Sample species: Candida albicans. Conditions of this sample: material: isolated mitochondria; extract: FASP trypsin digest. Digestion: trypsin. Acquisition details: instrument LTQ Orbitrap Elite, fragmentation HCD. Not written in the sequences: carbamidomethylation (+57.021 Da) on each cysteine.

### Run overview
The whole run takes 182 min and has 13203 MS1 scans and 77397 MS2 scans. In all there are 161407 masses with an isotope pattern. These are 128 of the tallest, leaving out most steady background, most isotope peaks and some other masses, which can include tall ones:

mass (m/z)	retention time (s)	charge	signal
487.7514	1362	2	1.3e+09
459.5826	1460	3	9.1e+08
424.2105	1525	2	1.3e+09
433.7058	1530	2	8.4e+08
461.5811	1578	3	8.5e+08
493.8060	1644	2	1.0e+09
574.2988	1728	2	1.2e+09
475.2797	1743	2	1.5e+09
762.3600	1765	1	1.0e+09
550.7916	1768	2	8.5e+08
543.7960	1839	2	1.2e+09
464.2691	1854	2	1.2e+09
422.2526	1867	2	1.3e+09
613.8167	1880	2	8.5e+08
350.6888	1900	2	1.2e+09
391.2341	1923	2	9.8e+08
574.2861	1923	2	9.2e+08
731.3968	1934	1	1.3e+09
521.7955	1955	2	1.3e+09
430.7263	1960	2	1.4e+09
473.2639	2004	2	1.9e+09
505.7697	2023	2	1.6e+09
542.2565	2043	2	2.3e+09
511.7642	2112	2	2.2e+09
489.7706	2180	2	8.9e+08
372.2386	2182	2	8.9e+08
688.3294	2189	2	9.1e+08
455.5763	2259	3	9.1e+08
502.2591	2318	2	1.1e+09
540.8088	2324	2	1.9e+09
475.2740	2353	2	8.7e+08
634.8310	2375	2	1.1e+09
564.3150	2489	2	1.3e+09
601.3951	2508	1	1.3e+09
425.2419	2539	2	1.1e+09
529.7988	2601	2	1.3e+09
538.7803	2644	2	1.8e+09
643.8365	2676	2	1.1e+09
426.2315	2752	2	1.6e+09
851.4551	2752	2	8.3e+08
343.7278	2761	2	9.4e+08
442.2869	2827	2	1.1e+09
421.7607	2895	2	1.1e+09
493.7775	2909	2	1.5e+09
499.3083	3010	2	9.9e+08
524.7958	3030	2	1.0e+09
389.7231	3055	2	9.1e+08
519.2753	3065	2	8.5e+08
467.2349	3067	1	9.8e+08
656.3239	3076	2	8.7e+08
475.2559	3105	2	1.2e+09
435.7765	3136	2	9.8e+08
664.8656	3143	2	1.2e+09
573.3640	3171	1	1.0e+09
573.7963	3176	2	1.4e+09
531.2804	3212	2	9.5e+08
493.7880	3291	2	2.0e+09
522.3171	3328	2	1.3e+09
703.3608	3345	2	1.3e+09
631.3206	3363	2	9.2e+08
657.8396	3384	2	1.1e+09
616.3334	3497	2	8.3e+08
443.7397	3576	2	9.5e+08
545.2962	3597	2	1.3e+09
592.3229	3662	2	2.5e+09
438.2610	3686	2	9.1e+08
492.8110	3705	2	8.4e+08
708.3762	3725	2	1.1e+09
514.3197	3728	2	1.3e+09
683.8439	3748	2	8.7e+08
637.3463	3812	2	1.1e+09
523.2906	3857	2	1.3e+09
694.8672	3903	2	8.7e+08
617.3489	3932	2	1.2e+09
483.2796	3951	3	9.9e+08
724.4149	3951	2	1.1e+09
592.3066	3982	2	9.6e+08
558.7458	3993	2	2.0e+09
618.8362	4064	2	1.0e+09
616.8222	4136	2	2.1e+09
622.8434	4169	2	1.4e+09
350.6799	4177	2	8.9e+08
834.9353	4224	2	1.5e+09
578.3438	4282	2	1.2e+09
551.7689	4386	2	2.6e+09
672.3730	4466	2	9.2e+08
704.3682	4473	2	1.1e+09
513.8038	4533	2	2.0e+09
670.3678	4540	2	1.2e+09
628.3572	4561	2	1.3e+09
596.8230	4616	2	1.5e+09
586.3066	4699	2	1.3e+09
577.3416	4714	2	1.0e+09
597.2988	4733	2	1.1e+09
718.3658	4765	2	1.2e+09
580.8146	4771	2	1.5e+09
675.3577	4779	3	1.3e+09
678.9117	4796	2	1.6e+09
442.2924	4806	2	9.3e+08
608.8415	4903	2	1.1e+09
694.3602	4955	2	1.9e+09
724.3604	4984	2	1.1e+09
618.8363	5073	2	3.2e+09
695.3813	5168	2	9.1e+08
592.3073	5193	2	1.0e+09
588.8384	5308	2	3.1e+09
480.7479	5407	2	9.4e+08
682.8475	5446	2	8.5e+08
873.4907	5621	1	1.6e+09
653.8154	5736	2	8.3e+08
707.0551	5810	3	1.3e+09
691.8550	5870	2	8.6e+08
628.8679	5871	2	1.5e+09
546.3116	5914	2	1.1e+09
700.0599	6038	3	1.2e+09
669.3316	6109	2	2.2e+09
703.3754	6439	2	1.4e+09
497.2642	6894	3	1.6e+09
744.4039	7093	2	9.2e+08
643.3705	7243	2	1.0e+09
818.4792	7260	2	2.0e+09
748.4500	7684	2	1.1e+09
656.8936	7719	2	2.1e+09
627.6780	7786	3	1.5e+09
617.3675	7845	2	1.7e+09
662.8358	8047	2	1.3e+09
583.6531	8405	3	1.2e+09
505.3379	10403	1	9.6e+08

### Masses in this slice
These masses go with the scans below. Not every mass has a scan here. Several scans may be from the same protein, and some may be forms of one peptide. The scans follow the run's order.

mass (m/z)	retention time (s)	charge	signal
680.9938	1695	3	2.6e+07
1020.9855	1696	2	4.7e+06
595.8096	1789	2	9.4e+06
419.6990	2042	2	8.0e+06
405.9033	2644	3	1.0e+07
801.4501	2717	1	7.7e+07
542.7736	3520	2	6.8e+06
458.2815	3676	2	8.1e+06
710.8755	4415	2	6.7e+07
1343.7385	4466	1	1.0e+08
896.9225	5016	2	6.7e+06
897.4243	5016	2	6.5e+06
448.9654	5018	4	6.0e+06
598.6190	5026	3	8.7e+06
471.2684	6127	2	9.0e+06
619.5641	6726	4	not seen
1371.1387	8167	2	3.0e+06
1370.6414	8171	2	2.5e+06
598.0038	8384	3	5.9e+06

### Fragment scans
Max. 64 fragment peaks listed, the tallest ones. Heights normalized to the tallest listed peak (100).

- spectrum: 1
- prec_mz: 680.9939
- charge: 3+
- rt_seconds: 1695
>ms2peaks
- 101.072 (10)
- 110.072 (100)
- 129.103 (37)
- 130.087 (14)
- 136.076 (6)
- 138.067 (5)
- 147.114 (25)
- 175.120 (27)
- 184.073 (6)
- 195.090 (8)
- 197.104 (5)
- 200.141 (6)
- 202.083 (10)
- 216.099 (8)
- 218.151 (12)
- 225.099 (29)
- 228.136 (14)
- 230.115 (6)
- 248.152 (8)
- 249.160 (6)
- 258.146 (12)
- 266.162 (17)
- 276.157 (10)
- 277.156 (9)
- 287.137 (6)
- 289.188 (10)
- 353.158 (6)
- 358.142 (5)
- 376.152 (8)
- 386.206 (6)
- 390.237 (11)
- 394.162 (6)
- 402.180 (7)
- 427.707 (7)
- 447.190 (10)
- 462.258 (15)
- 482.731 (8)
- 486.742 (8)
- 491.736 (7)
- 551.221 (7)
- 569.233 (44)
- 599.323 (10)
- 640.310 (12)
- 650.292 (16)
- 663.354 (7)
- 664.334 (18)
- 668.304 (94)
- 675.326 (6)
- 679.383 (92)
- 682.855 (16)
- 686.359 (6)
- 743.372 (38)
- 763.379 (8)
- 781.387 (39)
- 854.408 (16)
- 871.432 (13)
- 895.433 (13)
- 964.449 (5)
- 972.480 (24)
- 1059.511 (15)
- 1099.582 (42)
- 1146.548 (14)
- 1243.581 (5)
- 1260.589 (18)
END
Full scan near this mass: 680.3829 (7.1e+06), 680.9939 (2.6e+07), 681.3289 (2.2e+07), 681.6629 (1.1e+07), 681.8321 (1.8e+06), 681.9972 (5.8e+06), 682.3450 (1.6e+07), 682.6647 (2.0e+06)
Best match: HSQTDVINSSTQGSHSVEK, 0.99
Protein: Ptr22p (PTR22, Q59ST2)
Ions assigned: 147.114 -> y1 +K; 276.157 -> y2 +E; 462.258 -> y4 +SV; 599.323 -> y5 +H; 743.372 -> y7 +GS; 871.432 -> y8 +Q; 972.480 -> y9 +T; 486.742 -> y9++; 1059.511 -> y10 +S; 1146.548 -> y11 +S; 1260.589 -> y12 +N; 225.099 -> b2 +HS; 353.158 -> b3 +Q; 569.233 -> b5 +TD; 668.304 -> b6 +V; 781.387 -> b7 +I; 895.433 -> b8 +N; 491.736 -> b9++ +S; 129.103 -> y1-H2O; 130.087 -> y1-NH3; 258.146 -> y2-H2O; 854.408 -> y8-NH3; 427.707 -> y8-NH3++; 551.221 -> b5-H2O; 650.292 -> b6-H2O; 763.379 -> b7-H2O; 964.449 -> b9-H2O; 482.731 -> b9-H2O++; 197.104 -> a2; 640.310 -> a6; 184.073 -> int(NS-H2O); 200.141 -> int(IN-CO); 202.083 -> int(NS); 216.099 -> int(SQ); 228.136 -> int(IN); 230.115 -> int(QT); 287.137 -> int(TQG); 101.072 -> imm. Q; 110.072 -> imm. H

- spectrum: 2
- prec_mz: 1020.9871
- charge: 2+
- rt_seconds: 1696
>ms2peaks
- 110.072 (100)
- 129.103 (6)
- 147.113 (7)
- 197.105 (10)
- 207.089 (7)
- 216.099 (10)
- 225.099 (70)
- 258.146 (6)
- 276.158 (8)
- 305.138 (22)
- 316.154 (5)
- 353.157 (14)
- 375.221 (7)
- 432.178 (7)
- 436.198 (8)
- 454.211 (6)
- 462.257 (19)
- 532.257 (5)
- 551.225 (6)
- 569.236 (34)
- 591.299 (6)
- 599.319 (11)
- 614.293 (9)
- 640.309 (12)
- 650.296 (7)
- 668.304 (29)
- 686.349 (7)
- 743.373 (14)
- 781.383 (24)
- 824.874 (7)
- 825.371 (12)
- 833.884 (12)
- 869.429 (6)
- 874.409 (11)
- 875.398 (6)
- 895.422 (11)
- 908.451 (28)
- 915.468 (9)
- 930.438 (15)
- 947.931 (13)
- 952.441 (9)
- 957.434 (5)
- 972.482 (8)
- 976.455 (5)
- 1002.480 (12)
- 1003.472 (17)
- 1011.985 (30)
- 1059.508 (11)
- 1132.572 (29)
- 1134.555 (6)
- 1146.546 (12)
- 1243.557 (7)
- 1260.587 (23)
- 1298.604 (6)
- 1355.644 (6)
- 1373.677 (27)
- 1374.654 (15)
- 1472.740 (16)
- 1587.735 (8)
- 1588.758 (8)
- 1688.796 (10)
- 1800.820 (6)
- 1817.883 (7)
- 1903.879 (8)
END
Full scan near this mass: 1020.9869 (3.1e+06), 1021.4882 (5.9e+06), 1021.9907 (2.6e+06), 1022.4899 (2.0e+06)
The same neutral mass as scan 1, in a different charge state and at about the same time. Recurring here: scan 1's y2, y4, y5, y7, y9, y10, y11 and y12.
Best match: HSQTDVINSSTQGSHSVEK, 0.99
Protein: Ptr22p (PTR22, Q59ST2)
Ions assigned: 147.113 -> y1 +K; 276.158 -> y2 +E; 375.221 -> y3 +V; 462.257 -> y4 +S; 599.319 -> y5 +H; 686.349 -> y6 +S; 743.373 -> y7 +G; 972.482 -> y9 +TQ; 1059.508 -> y10 +S; 1146.546 -> y11 +S; 1260.587 -> y12 +N; 1373.677 -> y13 +I; 1472.740 -> y14 +V; 1587.735 -> y15 +D; 1688.796 -> y16 +T; 1903.879 -> y18 +SQ; 952.441 -> y18++; 225.099 -> b2 +HS; 353.157 -> b3 +Q; 454.211 -> b4 +T; 569.236 -> b5 +D; 668.304 -> b6 +V; 781.383 -> b7 +I; 895.422 -> b8 +N; 1298.604 -> b12; 1355.644 -> b13 +G; 833.884 -> b16++ +SHS; 947.931 -> b18++ +VE; 129.103 -> y1-H2O; 258.146 -> y2-H2O; 1243.557 -> y12-NH3; 207.089 -> b2-H2O; 436.198 -> b4-H2O; 551.225 -> b5-H2O; 650.296 -> b6-H2O; 824.874 -> b16-H2O++; 825.371 -> b16-NH3++; 874.409 -> b17-H2O++; 197.105 -> a2; 640.309 -> a6; 1011.985 -> precursor-H2O++; 216.099 -> int(SQ); 316.154 -> int(TDV); 432.178 -> int(SQTD); 110.072 -> imm. H

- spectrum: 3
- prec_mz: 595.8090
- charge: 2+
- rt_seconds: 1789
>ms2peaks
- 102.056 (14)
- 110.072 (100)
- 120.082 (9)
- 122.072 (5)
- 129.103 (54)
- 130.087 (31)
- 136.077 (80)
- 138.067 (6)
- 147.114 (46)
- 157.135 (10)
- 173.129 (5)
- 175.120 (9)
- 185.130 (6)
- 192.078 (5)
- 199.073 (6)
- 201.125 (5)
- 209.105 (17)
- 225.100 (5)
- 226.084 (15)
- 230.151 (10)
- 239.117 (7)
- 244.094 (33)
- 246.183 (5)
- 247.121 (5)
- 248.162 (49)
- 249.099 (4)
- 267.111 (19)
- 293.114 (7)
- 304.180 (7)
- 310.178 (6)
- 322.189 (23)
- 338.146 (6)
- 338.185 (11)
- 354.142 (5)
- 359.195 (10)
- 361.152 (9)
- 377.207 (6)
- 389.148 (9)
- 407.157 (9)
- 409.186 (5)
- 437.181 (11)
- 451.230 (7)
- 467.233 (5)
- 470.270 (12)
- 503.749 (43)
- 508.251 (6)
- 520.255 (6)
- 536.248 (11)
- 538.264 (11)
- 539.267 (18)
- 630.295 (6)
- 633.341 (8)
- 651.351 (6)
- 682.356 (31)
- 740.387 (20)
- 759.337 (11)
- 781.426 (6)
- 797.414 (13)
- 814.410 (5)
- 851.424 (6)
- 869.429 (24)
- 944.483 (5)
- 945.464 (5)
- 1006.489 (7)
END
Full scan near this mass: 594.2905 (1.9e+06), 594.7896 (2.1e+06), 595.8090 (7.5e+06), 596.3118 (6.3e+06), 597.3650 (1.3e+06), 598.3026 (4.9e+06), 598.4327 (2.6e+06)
Best match: LAHESIYETK, 0.99
Protein: cysteine--tRNA ligase (CAALFM_C113030CA, Q5AL46)
Ions assigned: 147.114 -> y1 +K; 248.162 -> y2 +T; 377.207 -> y3 +E; 740.387 -> y6 +SIY; 869.429 -> y7 +E; 1006.489 -> y8 +H; 503.749 -> y8++; 539.267 -> y9++ +A; 185.130 -> b2 +LA; 322.189 -> b3 +H; 451.230 -> b4 +E; 538.264 -> b5 +S; 651.351 -> b6 +I; 814.410 -> b7 +Y; 129.103 -> y1-H2O; 130.087 -> y1-NH3; 230.151 -> y2-H2O; 359.195 -> y3-H2O; 851.424 -> y7-H2O; 304.180 -> b3-H2O; 520.255 -> b5-H2O; 633.341 -> b6-H2O; 157.135 -> a2; 173.129 -> int(SI-CO); 201.125 -> int(SI); 209.105 -> int(AH); 239.117 -> int(HE-CO); 249.099 -> int(HE-H2O); 267.111 -> int(HE); 293.114 -> int(YE); 338.146 -> int(AHE); 354.142 -> int(HES); 102.056 -> imm. E; 110.072 -> imm. H; 136.077 -> imm. Y

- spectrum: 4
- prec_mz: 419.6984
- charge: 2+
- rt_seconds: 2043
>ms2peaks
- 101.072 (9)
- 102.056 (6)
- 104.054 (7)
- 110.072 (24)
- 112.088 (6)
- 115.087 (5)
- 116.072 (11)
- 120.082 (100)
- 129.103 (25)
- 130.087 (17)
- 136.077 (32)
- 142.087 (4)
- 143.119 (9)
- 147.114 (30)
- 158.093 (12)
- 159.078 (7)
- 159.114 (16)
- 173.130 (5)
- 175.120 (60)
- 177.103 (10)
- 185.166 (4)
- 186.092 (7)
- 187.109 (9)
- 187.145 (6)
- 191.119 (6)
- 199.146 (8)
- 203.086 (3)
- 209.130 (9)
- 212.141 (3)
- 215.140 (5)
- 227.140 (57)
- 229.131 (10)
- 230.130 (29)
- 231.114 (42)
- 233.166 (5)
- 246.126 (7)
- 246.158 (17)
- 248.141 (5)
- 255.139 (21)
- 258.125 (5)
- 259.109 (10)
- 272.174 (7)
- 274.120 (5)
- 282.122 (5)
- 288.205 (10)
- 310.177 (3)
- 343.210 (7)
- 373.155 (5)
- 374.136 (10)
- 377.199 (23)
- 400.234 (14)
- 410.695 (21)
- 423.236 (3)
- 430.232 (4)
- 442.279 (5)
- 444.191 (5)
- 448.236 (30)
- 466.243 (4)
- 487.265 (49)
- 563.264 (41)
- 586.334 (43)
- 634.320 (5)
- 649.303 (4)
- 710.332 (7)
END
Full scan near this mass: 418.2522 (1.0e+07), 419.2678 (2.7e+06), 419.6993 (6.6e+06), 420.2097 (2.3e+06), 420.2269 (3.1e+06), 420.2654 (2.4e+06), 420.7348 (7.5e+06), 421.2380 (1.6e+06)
Best match: QFDAMAR, 0.99
Protein: Histone-lysine N-methyltransferase SET5 (SET5, Q5A1M3)
Ions assigned: 175.120 -> y1 +R; 246.158 -> y2 +A; 377.199 -> y3 +M; 448.236 -> y4 +A; 563.264 -> y5 +D; 710.332 -> y6 +F; 158.093 -> y1-NH3; 229.131 -> y2-NH3; 258.125 -> b2-H2O; 259.109 -> b2-NH3; 373.155 -> b3-H2O; 374.136 -> b3-NH3; 444.191 -> b4-H2O; 101.072 -> a1; 248.141 -> a2; 410.695 -> precursor-H2O++; 104.054 -> imm. M; 112.088 -> imm. R-NH3; 120.082 -> imm. F

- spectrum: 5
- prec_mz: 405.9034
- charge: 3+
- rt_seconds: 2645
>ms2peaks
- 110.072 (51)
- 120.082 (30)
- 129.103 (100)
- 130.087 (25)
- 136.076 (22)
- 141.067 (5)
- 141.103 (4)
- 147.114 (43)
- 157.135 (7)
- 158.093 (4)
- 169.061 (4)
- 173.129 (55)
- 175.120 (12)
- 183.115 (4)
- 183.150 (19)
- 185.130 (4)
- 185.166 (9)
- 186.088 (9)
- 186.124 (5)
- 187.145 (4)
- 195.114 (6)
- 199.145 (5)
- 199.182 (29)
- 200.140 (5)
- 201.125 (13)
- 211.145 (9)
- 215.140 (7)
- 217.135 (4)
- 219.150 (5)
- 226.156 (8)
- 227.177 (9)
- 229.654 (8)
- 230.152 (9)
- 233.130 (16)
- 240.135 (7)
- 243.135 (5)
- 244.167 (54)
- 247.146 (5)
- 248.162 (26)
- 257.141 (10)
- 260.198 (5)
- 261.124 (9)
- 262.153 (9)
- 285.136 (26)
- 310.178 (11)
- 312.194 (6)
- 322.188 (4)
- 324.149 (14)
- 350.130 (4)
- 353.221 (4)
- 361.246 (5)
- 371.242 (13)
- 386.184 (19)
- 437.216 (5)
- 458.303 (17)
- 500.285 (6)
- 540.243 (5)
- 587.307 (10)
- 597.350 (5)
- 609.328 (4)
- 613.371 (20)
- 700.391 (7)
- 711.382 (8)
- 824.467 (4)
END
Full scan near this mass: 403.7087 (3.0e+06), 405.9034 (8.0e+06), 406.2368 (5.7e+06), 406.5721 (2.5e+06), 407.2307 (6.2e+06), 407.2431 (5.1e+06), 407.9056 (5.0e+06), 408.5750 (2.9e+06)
Best match: HFTPFKPITK, 0.99
Protein: Ptr22p (PTR22, Q59ST2)
Ions assigned: 147.114 -> y1 +K; 248.162 -> y2 +T; 361.246 -> y3 +I; 458.303 -> y4 +P; 229.654 -> y4++; 285.136 -> b2 +HF; 386.184 -> b3 +T; 129.103 -> y1-H2O; 130.087 -> y1-NH3; 230.152 -> y2-H2O; 257.141 -> a2; 312.194 -> int(PIT); 110.072 -> imm. H; 120.082 -> imm. F

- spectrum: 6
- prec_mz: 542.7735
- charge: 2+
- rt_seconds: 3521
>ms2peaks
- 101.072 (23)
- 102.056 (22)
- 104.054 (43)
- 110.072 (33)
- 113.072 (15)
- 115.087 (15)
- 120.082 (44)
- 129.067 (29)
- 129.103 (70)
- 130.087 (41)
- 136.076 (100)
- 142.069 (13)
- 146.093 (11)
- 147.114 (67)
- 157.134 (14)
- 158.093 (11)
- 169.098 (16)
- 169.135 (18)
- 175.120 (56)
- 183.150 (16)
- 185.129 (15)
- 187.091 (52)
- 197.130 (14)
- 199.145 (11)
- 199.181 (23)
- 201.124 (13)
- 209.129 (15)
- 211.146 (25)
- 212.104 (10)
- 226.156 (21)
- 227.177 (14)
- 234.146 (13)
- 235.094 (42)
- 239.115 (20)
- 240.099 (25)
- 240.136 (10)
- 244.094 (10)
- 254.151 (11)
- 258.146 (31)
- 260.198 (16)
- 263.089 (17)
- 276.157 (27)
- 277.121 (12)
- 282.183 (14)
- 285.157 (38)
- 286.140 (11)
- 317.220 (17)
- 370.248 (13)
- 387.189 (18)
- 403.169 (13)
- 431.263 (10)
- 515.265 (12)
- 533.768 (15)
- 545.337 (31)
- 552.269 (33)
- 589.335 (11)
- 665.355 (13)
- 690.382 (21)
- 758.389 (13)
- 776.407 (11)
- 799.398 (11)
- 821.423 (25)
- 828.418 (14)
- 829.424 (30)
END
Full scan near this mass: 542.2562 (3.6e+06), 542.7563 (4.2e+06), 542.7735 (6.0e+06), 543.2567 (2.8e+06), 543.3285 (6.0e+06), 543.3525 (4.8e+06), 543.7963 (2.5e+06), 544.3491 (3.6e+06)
Best match: QQYLFEEK, 0.99
Protein: cysteine--tRNA ligase (CAALFM_C113030CA, Q5AL46)
Ions assigned: 147.114 -> y1 +K; 276.157 -> y2 +E; 552.269 -> y4 +FE; 665.355 -> y5 +L; 828.418 -> y6 +Y; 129.103 -> y1-H2O; 130.087 -> y1-NH3; 258.146 -> y2-H2O; 387.189 -> y3-H2O; 239.115 -> b2-H2O; 240.099 -> b2-NH3; 515.265 -> b4-H2O; 101.072 -> a1; 533.768 -> precursor-H2O++; 102.056 -> imm. E; 120.082 -> imm. F; 136.076 -> imm. Y
Likely co-fragmented peptide: MMMTSGQAVK, charge 2, m/z 542.26; its peaks: 263.089 -> b2; 317.220 -> y3; 589.335 -> y6; 690.382 -> y7; 821.423 -> y8

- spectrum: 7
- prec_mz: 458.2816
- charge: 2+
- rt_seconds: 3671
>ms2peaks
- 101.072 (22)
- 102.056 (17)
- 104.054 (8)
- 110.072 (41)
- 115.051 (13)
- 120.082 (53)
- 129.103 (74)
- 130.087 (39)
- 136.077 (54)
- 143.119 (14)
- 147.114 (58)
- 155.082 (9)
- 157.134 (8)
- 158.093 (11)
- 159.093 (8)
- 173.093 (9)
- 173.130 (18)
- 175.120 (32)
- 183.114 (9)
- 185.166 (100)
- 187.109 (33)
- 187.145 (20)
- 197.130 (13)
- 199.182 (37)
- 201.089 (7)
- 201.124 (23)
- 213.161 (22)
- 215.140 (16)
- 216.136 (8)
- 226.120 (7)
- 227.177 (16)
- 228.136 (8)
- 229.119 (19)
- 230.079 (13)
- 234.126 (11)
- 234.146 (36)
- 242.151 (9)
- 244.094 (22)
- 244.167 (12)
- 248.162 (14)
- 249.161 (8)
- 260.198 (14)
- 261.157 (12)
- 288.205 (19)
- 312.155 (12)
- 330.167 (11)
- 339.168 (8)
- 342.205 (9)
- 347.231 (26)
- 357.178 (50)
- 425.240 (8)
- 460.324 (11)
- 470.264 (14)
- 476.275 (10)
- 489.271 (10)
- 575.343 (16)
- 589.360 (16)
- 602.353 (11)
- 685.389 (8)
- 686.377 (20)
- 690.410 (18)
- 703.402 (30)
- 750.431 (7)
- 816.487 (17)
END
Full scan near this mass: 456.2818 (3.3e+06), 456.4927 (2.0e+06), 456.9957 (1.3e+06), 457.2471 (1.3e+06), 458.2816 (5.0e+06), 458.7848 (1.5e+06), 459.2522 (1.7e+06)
Best match: VLQDLISK, 0.95
Protein: cysteine--tRNA ligase (CAALFM_C113030CA, Q5AL46)
Ions assigned: 147.114 -> y1 +K; 234.146 -> y2 +S; 347.231 -> y3 +I; 575.343 -> y5 +DL; 703.402 -> y6 +Q; 816.487 -> y7 +L; 213.161 -> b2 +VL; 129.103 -> y1-H2O; 130.087 -> y1-NH3; 216.136 -> y2-H2O; 685.389 -> y6-H2O; 686.377 -> y6-NH3; 185.166 -> a2; 342.205 -> int(DLI); 357.178 -> int(LQD); 470.264 -> int(LQDL); 101.072 -> imm. Q

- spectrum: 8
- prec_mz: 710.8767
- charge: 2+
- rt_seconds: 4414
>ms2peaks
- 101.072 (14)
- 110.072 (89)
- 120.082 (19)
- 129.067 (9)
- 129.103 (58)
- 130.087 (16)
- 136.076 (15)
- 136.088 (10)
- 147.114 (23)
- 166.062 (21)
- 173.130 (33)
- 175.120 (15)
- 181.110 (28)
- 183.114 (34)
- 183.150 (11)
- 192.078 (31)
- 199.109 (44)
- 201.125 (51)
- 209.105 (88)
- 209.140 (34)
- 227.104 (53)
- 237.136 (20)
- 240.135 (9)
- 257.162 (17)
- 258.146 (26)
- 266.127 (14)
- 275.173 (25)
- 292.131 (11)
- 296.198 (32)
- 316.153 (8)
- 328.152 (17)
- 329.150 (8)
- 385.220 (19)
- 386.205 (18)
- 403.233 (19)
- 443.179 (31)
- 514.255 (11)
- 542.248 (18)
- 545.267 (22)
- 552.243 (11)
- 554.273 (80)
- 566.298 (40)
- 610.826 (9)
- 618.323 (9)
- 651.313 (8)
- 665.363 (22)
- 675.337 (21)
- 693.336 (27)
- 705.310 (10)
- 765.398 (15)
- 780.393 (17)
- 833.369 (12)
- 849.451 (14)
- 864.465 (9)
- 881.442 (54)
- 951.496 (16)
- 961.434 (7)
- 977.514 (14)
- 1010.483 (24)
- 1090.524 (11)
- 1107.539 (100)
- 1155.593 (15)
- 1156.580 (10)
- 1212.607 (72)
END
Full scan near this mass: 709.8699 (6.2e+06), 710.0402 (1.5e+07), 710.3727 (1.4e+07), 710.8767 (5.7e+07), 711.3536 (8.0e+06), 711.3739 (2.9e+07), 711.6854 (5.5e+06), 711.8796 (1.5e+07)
Best match: ISLPETDVYQQK, 0.99
Protein: RNA-binding protein RMD9, mitochondrial (RMD9, Q5A2V2)
Ions assigned: 147.114 -> y1 +K; 275.173 -> y2 +Q; 403.233 -> y3 +Q; 566.298 -> y4 +Y; 665.363 -> y5 +V; 780.393 -> y6 +D; 881.442 -> y7 +T; 1010.483 -> y8 +E; 1107.539 -> y9 +P; 554.273 -> y9++; 201.125 -> b2 +IS; 129.103 -> y1-H2O; 130.087 -> y1-NH3; 257.162 -> y2-H2O; 258.146 -> y2-NH3; 385.220 -> y3-H2O; 386.205 -> y3-NH3; 545.267 -> y9-H2O++; 183.114 -> b2-H2O; 296.198 -> b3-H2O; 173.130 -> a2; 199.109 -> int(PE-CO); 227.104 -> int(PE); 292.131 -> int(YQ); 316.153 -> int(TDV); 328.152 -> int(PET); 443.179 -> int(PETD); 542.248 -> int(PETDV); 705.310 -> int(PETDVY); 101.072 -> imm. Q; 136.076 -> imm. Y

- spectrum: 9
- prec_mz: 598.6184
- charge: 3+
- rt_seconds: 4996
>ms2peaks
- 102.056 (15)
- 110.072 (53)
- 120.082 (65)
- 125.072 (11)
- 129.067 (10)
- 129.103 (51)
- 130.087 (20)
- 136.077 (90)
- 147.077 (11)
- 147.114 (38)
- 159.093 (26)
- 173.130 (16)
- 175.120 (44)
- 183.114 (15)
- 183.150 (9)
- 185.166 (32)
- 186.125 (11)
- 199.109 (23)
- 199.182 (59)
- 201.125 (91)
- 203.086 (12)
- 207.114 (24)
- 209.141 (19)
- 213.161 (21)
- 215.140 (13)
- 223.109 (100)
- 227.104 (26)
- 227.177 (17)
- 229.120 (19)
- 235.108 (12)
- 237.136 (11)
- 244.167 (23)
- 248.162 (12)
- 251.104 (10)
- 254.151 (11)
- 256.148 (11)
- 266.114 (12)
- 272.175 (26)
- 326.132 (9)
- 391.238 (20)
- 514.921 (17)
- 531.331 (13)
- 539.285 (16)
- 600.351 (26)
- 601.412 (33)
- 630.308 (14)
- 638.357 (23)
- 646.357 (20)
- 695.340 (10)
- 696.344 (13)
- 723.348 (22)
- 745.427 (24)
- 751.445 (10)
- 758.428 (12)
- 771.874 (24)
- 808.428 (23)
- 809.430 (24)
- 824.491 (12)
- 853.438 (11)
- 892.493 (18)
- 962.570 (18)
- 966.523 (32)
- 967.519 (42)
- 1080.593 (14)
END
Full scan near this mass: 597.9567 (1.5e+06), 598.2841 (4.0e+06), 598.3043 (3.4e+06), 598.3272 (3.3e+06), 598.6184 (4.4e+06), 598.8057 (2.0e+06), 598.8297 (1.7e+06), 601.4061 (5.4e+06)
Best match: SYPWDDHFVDEVKR at M+1, 0.99
Protein: Ptr22p (PTR22, Q59ST2)
Ions assigned: 175.120 -> y1 +R; 531.331 -> y4 +EVK; 646.357 -> y5 +D; 745.427 -> y6 +V; 892.493 -> y7 +F; 630.308 -> y10++ +DDH; 723.348 -> y11++ +W; 771.874 -> y12++ +P; 514.921 -> y12+++; 251.104 -> b2 +SY; 223.109 -> a2; 102.056 -> imm. E; 110.072 -> imm. H; 120.082 -> imm. F; 136.077 -> imm. Y; 159.093 -> imm. W

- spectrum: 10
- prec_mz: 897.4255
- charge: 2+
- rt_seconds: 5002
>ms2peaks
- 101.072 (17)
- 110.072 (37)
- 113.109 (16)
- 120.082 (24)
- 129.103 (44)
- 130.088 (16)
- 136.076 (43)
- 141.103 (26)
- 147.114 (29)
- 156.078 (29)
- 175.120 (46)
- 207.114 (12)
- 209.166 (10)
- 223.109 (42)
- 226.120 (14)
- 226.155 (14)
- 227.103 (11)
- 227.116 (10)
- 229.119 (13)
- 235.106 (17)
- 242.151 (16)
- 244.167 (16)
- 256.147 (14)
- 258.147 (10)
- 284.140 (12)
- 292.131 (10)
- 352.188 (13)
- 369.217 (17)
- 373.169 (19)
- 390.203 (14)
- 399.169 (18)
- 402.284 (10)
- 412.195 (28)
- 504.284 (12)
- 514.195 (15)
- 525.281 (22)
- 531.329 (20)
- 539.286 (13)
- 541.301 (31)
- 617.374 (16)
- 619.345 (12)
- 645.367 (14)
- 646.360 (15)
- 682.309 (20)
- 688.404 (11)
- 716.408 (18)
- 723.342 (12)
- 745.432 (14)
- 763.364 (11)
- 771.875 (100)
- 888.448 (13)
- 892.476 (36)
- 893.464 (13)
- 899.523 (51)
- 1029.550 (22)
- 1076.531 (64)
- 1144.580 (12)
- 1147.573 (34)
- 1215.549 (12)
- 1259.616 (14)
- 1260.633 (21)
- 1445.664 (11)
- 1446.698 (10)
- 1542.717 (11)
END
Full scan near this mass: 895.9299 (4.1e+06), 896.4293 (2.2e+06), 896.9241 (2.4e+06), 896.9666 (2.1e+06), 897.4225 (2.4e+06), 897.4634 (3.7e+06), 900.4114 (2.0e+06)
Best match: SYPWDDHFVDEVKR at M+1, 0.99
Protein: Ptr22p (PTR22, Q59ST2)
Ions assigned: 175.120 -> y1 +R; 402.284 -> y3 +VK; 531.329 -> y4 +E; 646.360 -> y5 +D; 745.432 -> y6 +V; 892.476 -> y7 +F; 1029.550 -> y8 +H; 1144.580 -> y9 +D; 1259.616 -> y10 +D; 1445.664 -> y11 +W; 723.342 -> y11++; 1542.717 -> y12 +P; 771.875 -> y12++; 763.364 -> y12-NH3++; 223.109 -> a2; 399.169 -> int(PWD); 514.195 -> int(PWDD); 110.072 -> imm. H; 120.082 -> imm. F; 136.076 -> imm. Y

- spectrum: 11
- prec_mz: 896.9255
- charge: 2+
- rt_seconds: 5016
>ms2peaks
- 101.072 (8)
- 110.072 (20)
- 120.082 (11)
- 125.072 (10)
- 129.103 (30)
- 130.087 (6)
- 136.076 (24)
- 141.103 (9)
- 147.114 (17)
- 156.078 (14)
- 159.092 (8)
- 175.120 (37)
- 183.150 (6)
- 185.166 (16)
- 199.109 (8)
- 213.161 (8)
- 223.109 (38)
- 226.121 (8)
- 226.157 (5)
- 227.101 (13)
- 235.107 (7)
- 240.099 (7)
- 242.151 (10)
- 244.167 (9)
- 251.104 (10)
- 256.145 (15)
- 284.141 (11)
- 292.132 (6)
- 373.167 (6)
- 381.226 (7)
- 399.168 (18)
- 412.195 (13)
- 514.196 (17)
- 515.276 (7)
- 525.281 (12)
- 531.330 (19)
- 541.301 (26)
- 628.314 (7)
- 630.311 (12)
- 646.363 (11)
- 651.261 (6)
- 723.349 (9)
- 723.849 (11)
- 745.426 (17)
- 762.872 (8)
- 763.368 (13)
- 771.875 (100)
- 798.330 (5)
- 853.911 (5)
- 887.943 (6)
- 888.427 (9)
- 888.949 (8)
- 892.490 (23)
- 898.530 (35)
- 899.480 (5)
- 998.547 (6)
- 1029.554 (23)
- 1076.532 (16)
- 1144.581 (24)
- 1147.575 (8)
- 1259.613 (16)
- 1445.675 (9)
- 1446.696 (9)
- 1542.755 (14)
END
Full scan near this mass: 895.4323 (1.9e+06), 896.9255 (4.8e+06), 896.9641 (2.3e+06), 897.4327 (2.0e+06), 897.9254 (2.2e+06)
Best match: SYPWDDHFVDEVKR, 0.99
Protein: Ptr22p (PTR22, Q59ST2)
Ions assigned: 175.120 -> y1 +R; 531.330 -> y4 +EVK; 646.363 -> y5 +D; 745.426 -> y6 +V; 892.490 -> y7 +F; 1029.554 -> y8 +H; 515.276 -> y8++; 1144.581 -> y9 +D; 1259.613 -> y10 +D; 630.311 -> y10++; 1445.675 -> y11 +W; 723.349 -> y11++; 1542.755 -> y12 +P; 771.875 -> y12++; 251.104 -> b2 +SY; 762.872 -> y12-H2O++; 763.368 -> y12-NH3++; 223.109 -> a2; 256.145 -> int(PW-CO); 284.141 -> int(PW); 399.168 -> int(PWD); 514.196 -> int(PWDD); 651.261 -> int(PWDDH); 798.330 -> int(PWDDHF); 110.072 -> imm. H; 120.082 -> imm. F; 136.076 -> imm. Y; 159.092 -> imm. W; 723.849 -> y11++ iso1

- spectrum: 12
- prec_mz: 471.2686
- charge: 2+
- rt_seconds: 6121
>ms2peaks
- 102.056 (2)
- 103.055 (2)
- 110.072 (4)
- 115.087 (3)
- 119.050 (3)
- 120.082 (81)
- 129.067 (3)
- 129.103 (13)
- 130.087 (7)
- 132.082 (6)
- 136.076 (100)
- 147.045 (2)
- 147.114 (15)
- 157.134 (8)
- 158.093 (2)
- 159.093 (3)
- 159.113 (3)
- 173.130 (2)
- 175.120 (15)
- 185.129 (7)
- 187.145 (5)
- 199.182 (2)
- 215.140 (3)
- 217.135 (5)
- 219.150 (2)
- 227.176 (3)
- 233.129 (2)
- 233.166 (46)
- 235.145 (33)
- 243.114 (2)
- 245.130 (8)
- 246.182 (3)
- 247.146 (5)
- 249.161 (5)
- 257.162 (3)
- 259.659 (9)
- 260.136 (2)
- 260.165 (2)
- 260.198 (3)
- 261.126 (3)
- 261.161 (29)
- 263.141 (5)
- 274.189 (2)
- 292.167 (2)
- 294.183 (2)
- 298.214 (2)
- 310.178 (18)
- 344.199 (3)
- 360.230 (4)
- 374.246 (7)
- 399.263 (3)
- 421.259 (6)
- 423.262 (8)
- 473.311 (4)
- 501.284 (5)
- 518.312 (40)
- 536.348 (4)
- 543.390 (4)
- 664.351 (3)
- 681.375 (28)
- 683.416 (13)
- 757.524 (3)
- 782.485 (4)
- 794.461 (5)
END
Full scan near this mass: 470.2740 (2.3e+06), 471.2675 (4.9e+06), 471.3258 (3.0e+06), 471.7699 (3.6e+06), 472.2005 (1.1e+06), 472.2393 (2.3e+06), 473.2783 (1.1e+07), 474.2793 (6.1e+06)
Best match: FLYPFVR, 0.99
Protein: Ptr22p (PTR22, Q59ST2)
Ions assigned: 175.120 -> y1 +R; 274.189 -> y2 +V; 421.259 -> y3 +F; 518.312 -> y4 +P; 259.659 -> y4++; 681.375 -> y5 +Y; 794.461 -> y6 +L; 261.161 -> b2 +FL; 158.093 -> y1-NH3; 257.162 -> y2-NH3; 501.284 -> y4-NH3; 664.351 -> y5-NH3; 233.166 -> a2; 217.135 -> int(PF-CO); 219.150 -> int(FV-CO); 233.129 -> int(YP-CO); 245.130 -> int(PF); 247.146 -> int(FV); 261.126 -> int(YP); 344.199 -> int(PFV); 120.082 -> imm. F; 136.076 -> imm. Y

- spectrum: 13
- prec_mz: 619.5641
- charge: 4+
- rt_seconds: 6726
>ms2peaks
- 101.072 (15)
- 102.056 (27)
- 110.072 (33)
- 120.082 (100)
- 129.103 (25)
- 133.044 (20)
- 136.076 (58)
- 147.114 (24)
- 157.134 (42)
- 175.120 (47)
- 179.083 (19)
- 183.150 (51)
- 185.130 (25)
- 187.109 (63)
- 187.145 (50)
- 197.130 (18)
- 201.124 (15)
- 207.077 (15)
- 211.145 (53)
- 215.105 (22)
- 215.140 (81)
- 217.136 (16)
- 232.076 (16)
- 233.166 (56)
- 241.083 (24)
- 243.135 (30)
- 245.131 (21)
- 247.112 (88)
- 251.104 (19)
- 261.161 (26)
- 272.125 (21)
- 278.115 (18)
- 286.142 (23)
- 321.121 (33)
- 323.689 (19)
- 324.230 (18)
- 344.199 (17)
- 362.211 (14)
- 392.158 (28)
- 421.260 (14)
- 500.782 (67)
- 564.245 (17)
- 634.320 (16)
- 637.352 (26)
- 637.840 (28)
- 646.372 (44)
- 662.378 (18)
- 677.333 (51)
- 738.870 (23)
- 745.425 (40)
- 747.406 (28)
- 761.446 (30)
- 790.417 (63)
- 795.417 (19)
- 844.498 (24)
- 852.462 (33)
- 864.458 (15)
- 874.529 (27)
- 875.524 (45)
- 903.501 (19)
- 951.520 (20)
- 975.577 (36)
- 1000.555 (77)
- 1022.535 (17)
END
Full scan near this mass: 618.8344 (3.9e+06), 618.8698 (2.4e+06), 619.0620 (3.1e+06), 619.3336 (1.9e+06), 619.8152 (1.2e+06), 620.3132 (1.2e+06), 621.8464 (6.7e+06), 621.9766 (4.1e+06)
Best match: DVAMPHLDKEFGATVTDPQVFR at M+2, 0.60
Protein: cysteine--tRNA ligase (CAALFM_C113030CA, Q5AL46), if the peptide is right
Ions assigned: 175.120 -> y1 +R; 421.260 -> y3 +VF; 646.372 -> y5 +PQ; 323.689 -> y5++; 215.105 -> b2 +DV; 286.142 -> b3 +A; 187.109 -> a2; 101.072 -> imm. Q; 102.056 -> imm. E; 110.072 -> imm. H; 120.082 -> imm. F

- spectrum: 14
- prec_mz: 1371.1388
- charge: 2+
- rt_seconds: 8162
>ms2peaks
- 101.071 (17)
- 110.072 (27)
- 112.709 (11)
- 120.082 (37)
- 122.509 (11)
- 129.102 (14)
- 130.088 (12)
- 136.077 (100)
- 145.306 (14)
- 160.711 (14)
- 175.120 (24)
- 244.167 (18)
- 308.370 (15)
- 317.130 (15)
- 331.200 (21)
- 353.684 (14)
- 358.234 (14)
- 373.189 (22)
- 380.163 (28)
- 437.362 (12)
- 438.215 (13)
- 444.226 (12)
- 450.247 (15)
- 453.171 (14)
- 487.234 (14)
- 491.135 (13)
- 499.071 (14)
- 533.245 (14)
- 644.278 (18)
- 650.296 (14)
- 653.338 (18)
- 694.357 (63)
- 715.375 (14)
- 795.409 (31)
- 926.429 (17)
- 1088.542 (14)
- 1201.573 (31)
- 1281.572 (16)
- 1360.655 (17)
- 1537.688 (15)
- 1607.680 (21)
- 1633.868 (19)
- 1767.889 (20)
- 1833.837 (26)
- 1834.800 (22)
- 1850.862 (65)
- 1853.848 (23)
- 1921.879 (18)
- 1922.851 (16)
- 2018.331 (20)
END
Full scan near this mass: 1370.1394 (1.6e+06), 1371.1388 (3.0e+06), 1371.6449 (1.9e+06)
Best match: FSYYGLSAPFQNYMQFTPEHSPK at M+2, 0.90
Protein: Ptr22p (PTR22, Q59ST2)
Ions assigned: 244.167 -> y2 +PK; 331.200 -> y3 +S; 694.357 -> y6 +PEH; 795.409 -> y7 +T; 1201.573 -> y10 +MQF; 1850.862 -> y15; 129.102 -> y1-H2O; 130.088 -> y1-NH3; 450.247 -> y4-H2O; 1833.837 -> y15-NH3; 380.163 -> b3-H2O; 373.189 -> int(PFQ); 444.226 -> int(APFQ); 487.234 -> int(PFQN); 650.296 -> int(PFQNY); 101.071 -> imm. Q; 110.072 -> imm. H; 120.082 -> imm. F; 136.077 -> imm. Y

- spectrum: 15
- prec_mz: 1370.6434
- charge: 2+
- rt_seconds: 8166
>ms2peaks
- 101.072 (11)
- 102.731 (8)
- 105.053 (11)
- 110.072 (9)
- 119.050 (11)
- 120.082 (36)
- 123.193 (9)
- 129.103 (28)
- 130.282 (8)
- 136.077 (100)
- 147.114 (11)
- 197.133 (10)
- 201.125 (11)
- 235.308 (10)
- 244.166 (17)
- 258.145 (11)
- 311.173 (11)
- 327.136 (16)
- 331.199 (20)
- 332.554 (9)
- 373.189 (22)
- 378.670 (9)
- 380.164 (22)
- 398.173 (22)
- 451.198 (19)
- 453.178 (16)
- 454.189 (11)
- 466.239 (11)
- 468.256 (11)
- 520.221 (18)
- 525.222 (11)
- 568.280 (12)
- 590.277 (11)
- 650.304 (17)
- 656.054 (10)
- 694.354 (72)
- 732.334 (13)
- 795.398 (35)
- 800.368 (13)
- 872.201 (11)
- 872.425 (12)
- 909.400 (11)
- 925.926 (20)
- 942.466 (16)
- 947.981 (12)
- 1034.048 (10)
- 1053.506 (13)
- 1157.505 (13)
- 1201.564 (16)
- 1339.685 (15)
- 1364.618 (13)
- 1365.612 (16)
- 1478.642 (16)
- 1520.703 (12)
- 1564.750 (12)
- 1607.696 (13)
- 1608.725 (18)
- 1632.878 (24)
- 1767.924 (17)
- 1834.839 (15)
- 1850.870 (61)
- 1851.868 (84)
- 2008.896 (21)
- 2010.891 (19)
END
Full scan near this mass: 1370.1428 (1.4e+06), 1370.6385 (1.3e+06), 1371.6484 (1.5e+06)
Best match: FSYYGLSAPFQNYMQFTPEHSPK at M+1, 0.99
Protein: Ptr22p (PTR22, Q59ST2)
Ions assigned: 147.114 -> y1 +K; 244.166 -> y2 +P; 331.199 -> y3 +S; 468.256 -> y4 +H; 694.354 -> y6 +PE; 795.398 -> y7 +T; 942.466 -> y8 +F; 1201.564 -> y10 +MQ; 1364.618 -> y11 +Y; 1850.870 -> y15; 925.926 -> y15++; 2008.896 -> y17 +SA; 398.173 -> b3 +FSY; 129.103 -> y1-H2O; 1053.506 -> y9-NH3; 380.164 -> b3-H2O; 800.368 -> b7-H2O; 1520.703 -> b13-H2O; 201.125 -> int(LS); 258.145 -> int(GLS); 327.136 -> int(YY); 373.189 -> int(PFQ); 101.072 -> imm. Q; 110.072 -> imm. H; 120.082 -> imm. F; 136.077 -> imm. Y; 1365.612 -> y11 iso1; 1851.868 -> y15 iso1

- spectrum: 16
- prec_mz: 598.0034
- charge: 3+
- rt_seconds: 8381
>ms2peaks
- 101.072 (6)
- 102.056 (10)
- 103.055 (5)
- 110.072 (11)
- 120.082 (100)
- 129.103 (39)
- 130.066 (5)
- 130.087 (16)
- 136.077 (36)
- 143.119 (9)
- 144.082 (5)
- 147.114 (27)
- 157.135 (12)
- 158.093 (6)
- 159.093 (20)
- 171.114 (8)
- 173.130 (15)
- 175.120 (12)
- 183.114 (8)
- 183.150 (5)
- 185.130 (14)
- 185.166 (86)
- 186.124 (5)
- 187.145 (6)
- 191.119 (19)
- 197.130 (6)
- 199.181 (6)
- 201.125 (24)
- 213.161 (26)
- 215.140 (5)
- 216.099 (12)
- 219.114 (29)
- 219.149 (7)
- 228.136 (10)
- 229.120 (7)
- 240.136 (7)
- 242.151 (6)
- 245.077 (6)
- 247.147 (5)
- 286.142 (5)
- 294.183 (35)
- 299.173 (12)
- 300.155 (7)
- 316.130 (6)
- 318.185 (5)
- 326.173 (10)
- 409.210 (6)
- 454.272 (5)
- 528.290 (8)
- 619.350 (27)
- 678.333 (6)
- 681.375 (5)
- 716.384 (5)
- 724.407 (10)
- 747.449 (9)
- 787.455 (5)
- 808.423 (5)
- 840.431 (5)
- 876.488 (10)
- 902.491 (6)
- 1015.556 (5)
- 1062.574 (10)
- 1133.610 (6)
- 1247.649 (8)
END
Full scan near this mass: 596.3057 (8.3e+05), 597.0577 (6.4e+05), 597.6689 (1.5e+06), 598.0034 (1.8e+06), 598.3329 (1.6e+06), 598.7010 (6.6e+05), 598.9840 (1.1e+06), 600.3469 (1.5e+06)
Best match: LVFALNAWEKPLDFK at M+1, 0.99
Protein: cysteine--tRNA ligase (CAALFM_C113030CA, Q5AL46)
Ions assigned: 147.114 -> y1 +K; 294.183 -> y2 +F; 409.210 -> y3 +D; 619.350 -> y5 +PL; 747.449 -> y6 +K; 876.488 -> y7 +E; 1062.574 -> y8 +W; 1133.610 -> y9 +A; 1247.649 -> y10 +N; 716.384 -> y12++ +AL; 213.161 -> b2 +LV; 129.103 -> y1-H2O; 130.087 -> y1-NH3; 185.166 -> a2; 157.135 -> int(AL-CO); 185.130 -> int(AL); 191.119 -> int(FA-CO); 201.125 -> int(LD-CO); 219.114 -> int(FA); 219.149 -> int(VF-CO); 228.136 -> int(LN); 229.120 -> int(LD); 247.147 -> int(VF); 299.173 -> int(ALN); 316.130 -> int(WE); 318.185 -> int(VFA); 326.173 -> int(PLD); 454.272 -> int(KPLD); 102.056 -> imm. E; 120.082 -> imm. F; 159.093 -> imm. W

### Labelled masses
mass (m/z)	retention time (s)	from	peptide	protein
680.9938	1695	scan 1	HSQTDVINSSTQGSHSVEK	PTR22
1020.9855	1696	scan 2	HSQTDVINSSTQGSHSVEK	PTR22
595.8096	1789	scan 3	LAHESIYETK	cysteine--tRNA ligase (Q5AL46)
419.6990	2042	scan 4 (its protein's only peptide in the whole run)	QFDAMAR	SET5 (rests on one peptide)
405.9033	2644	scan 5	HFTPFKPITK	PTR22
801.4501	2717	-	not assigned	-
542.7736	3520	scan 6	QQYLFEEK	cysteine--tRNA ligase (Q5AL46)
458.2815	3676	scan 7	VLQDLISK	cysteine--tRNA ligase (Q5AL46)
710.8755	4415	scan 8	ISLPETDVYQQK	RMD9
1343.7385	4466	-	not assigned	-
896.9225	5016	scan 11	SYPWDDHFVDEVKR	PTR22
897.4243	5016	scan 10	SYPWDDHFVDEVKR at M+1	PTR22
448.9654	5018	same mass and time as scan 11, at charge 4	SYPWDDHFVDEVKR	PTR22
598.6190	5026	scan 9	SYPWDDHFVDEVKR at M+1	PTR22
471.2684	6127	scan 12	FLYPFVR	PTR22
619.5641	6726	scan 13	DVAMPHLDKEFGATVTDPQVFR at M+2 (uncertain)	cysteine--tRNA ligase (Q5AL46), if the peptide is right
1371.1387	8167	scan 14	FSYYGLSAPFQNYMQFTPEHSPK at M+2	PTR22
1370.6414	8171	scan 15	FSYYGLSAPFQNYMQFTPEHSPK at M+1	PTR22
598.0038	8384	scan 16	LVFALNAWEKPLDFK at M+1	cysteine--tRNA ligase (Q5AL46)

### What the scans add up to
- Scans 1, 2, 5, 9, 10, 11, 12, 14 and 15: 5 peptides of Ptr22p (PTR22, Q59ST2). These scans cover residues 7-25, 81-103, 321-334 and 393-409 of its 576 residues.
- Scans 3, 6, 7 and 16: 4 peptides of cysteine--tRNA ligase (CAALFM_C113030CA, Q5AL46). These scans cover residues 125-132, 200-209, 457-471 and 547-554 of its 781 residues. Scan 13 may belong here too.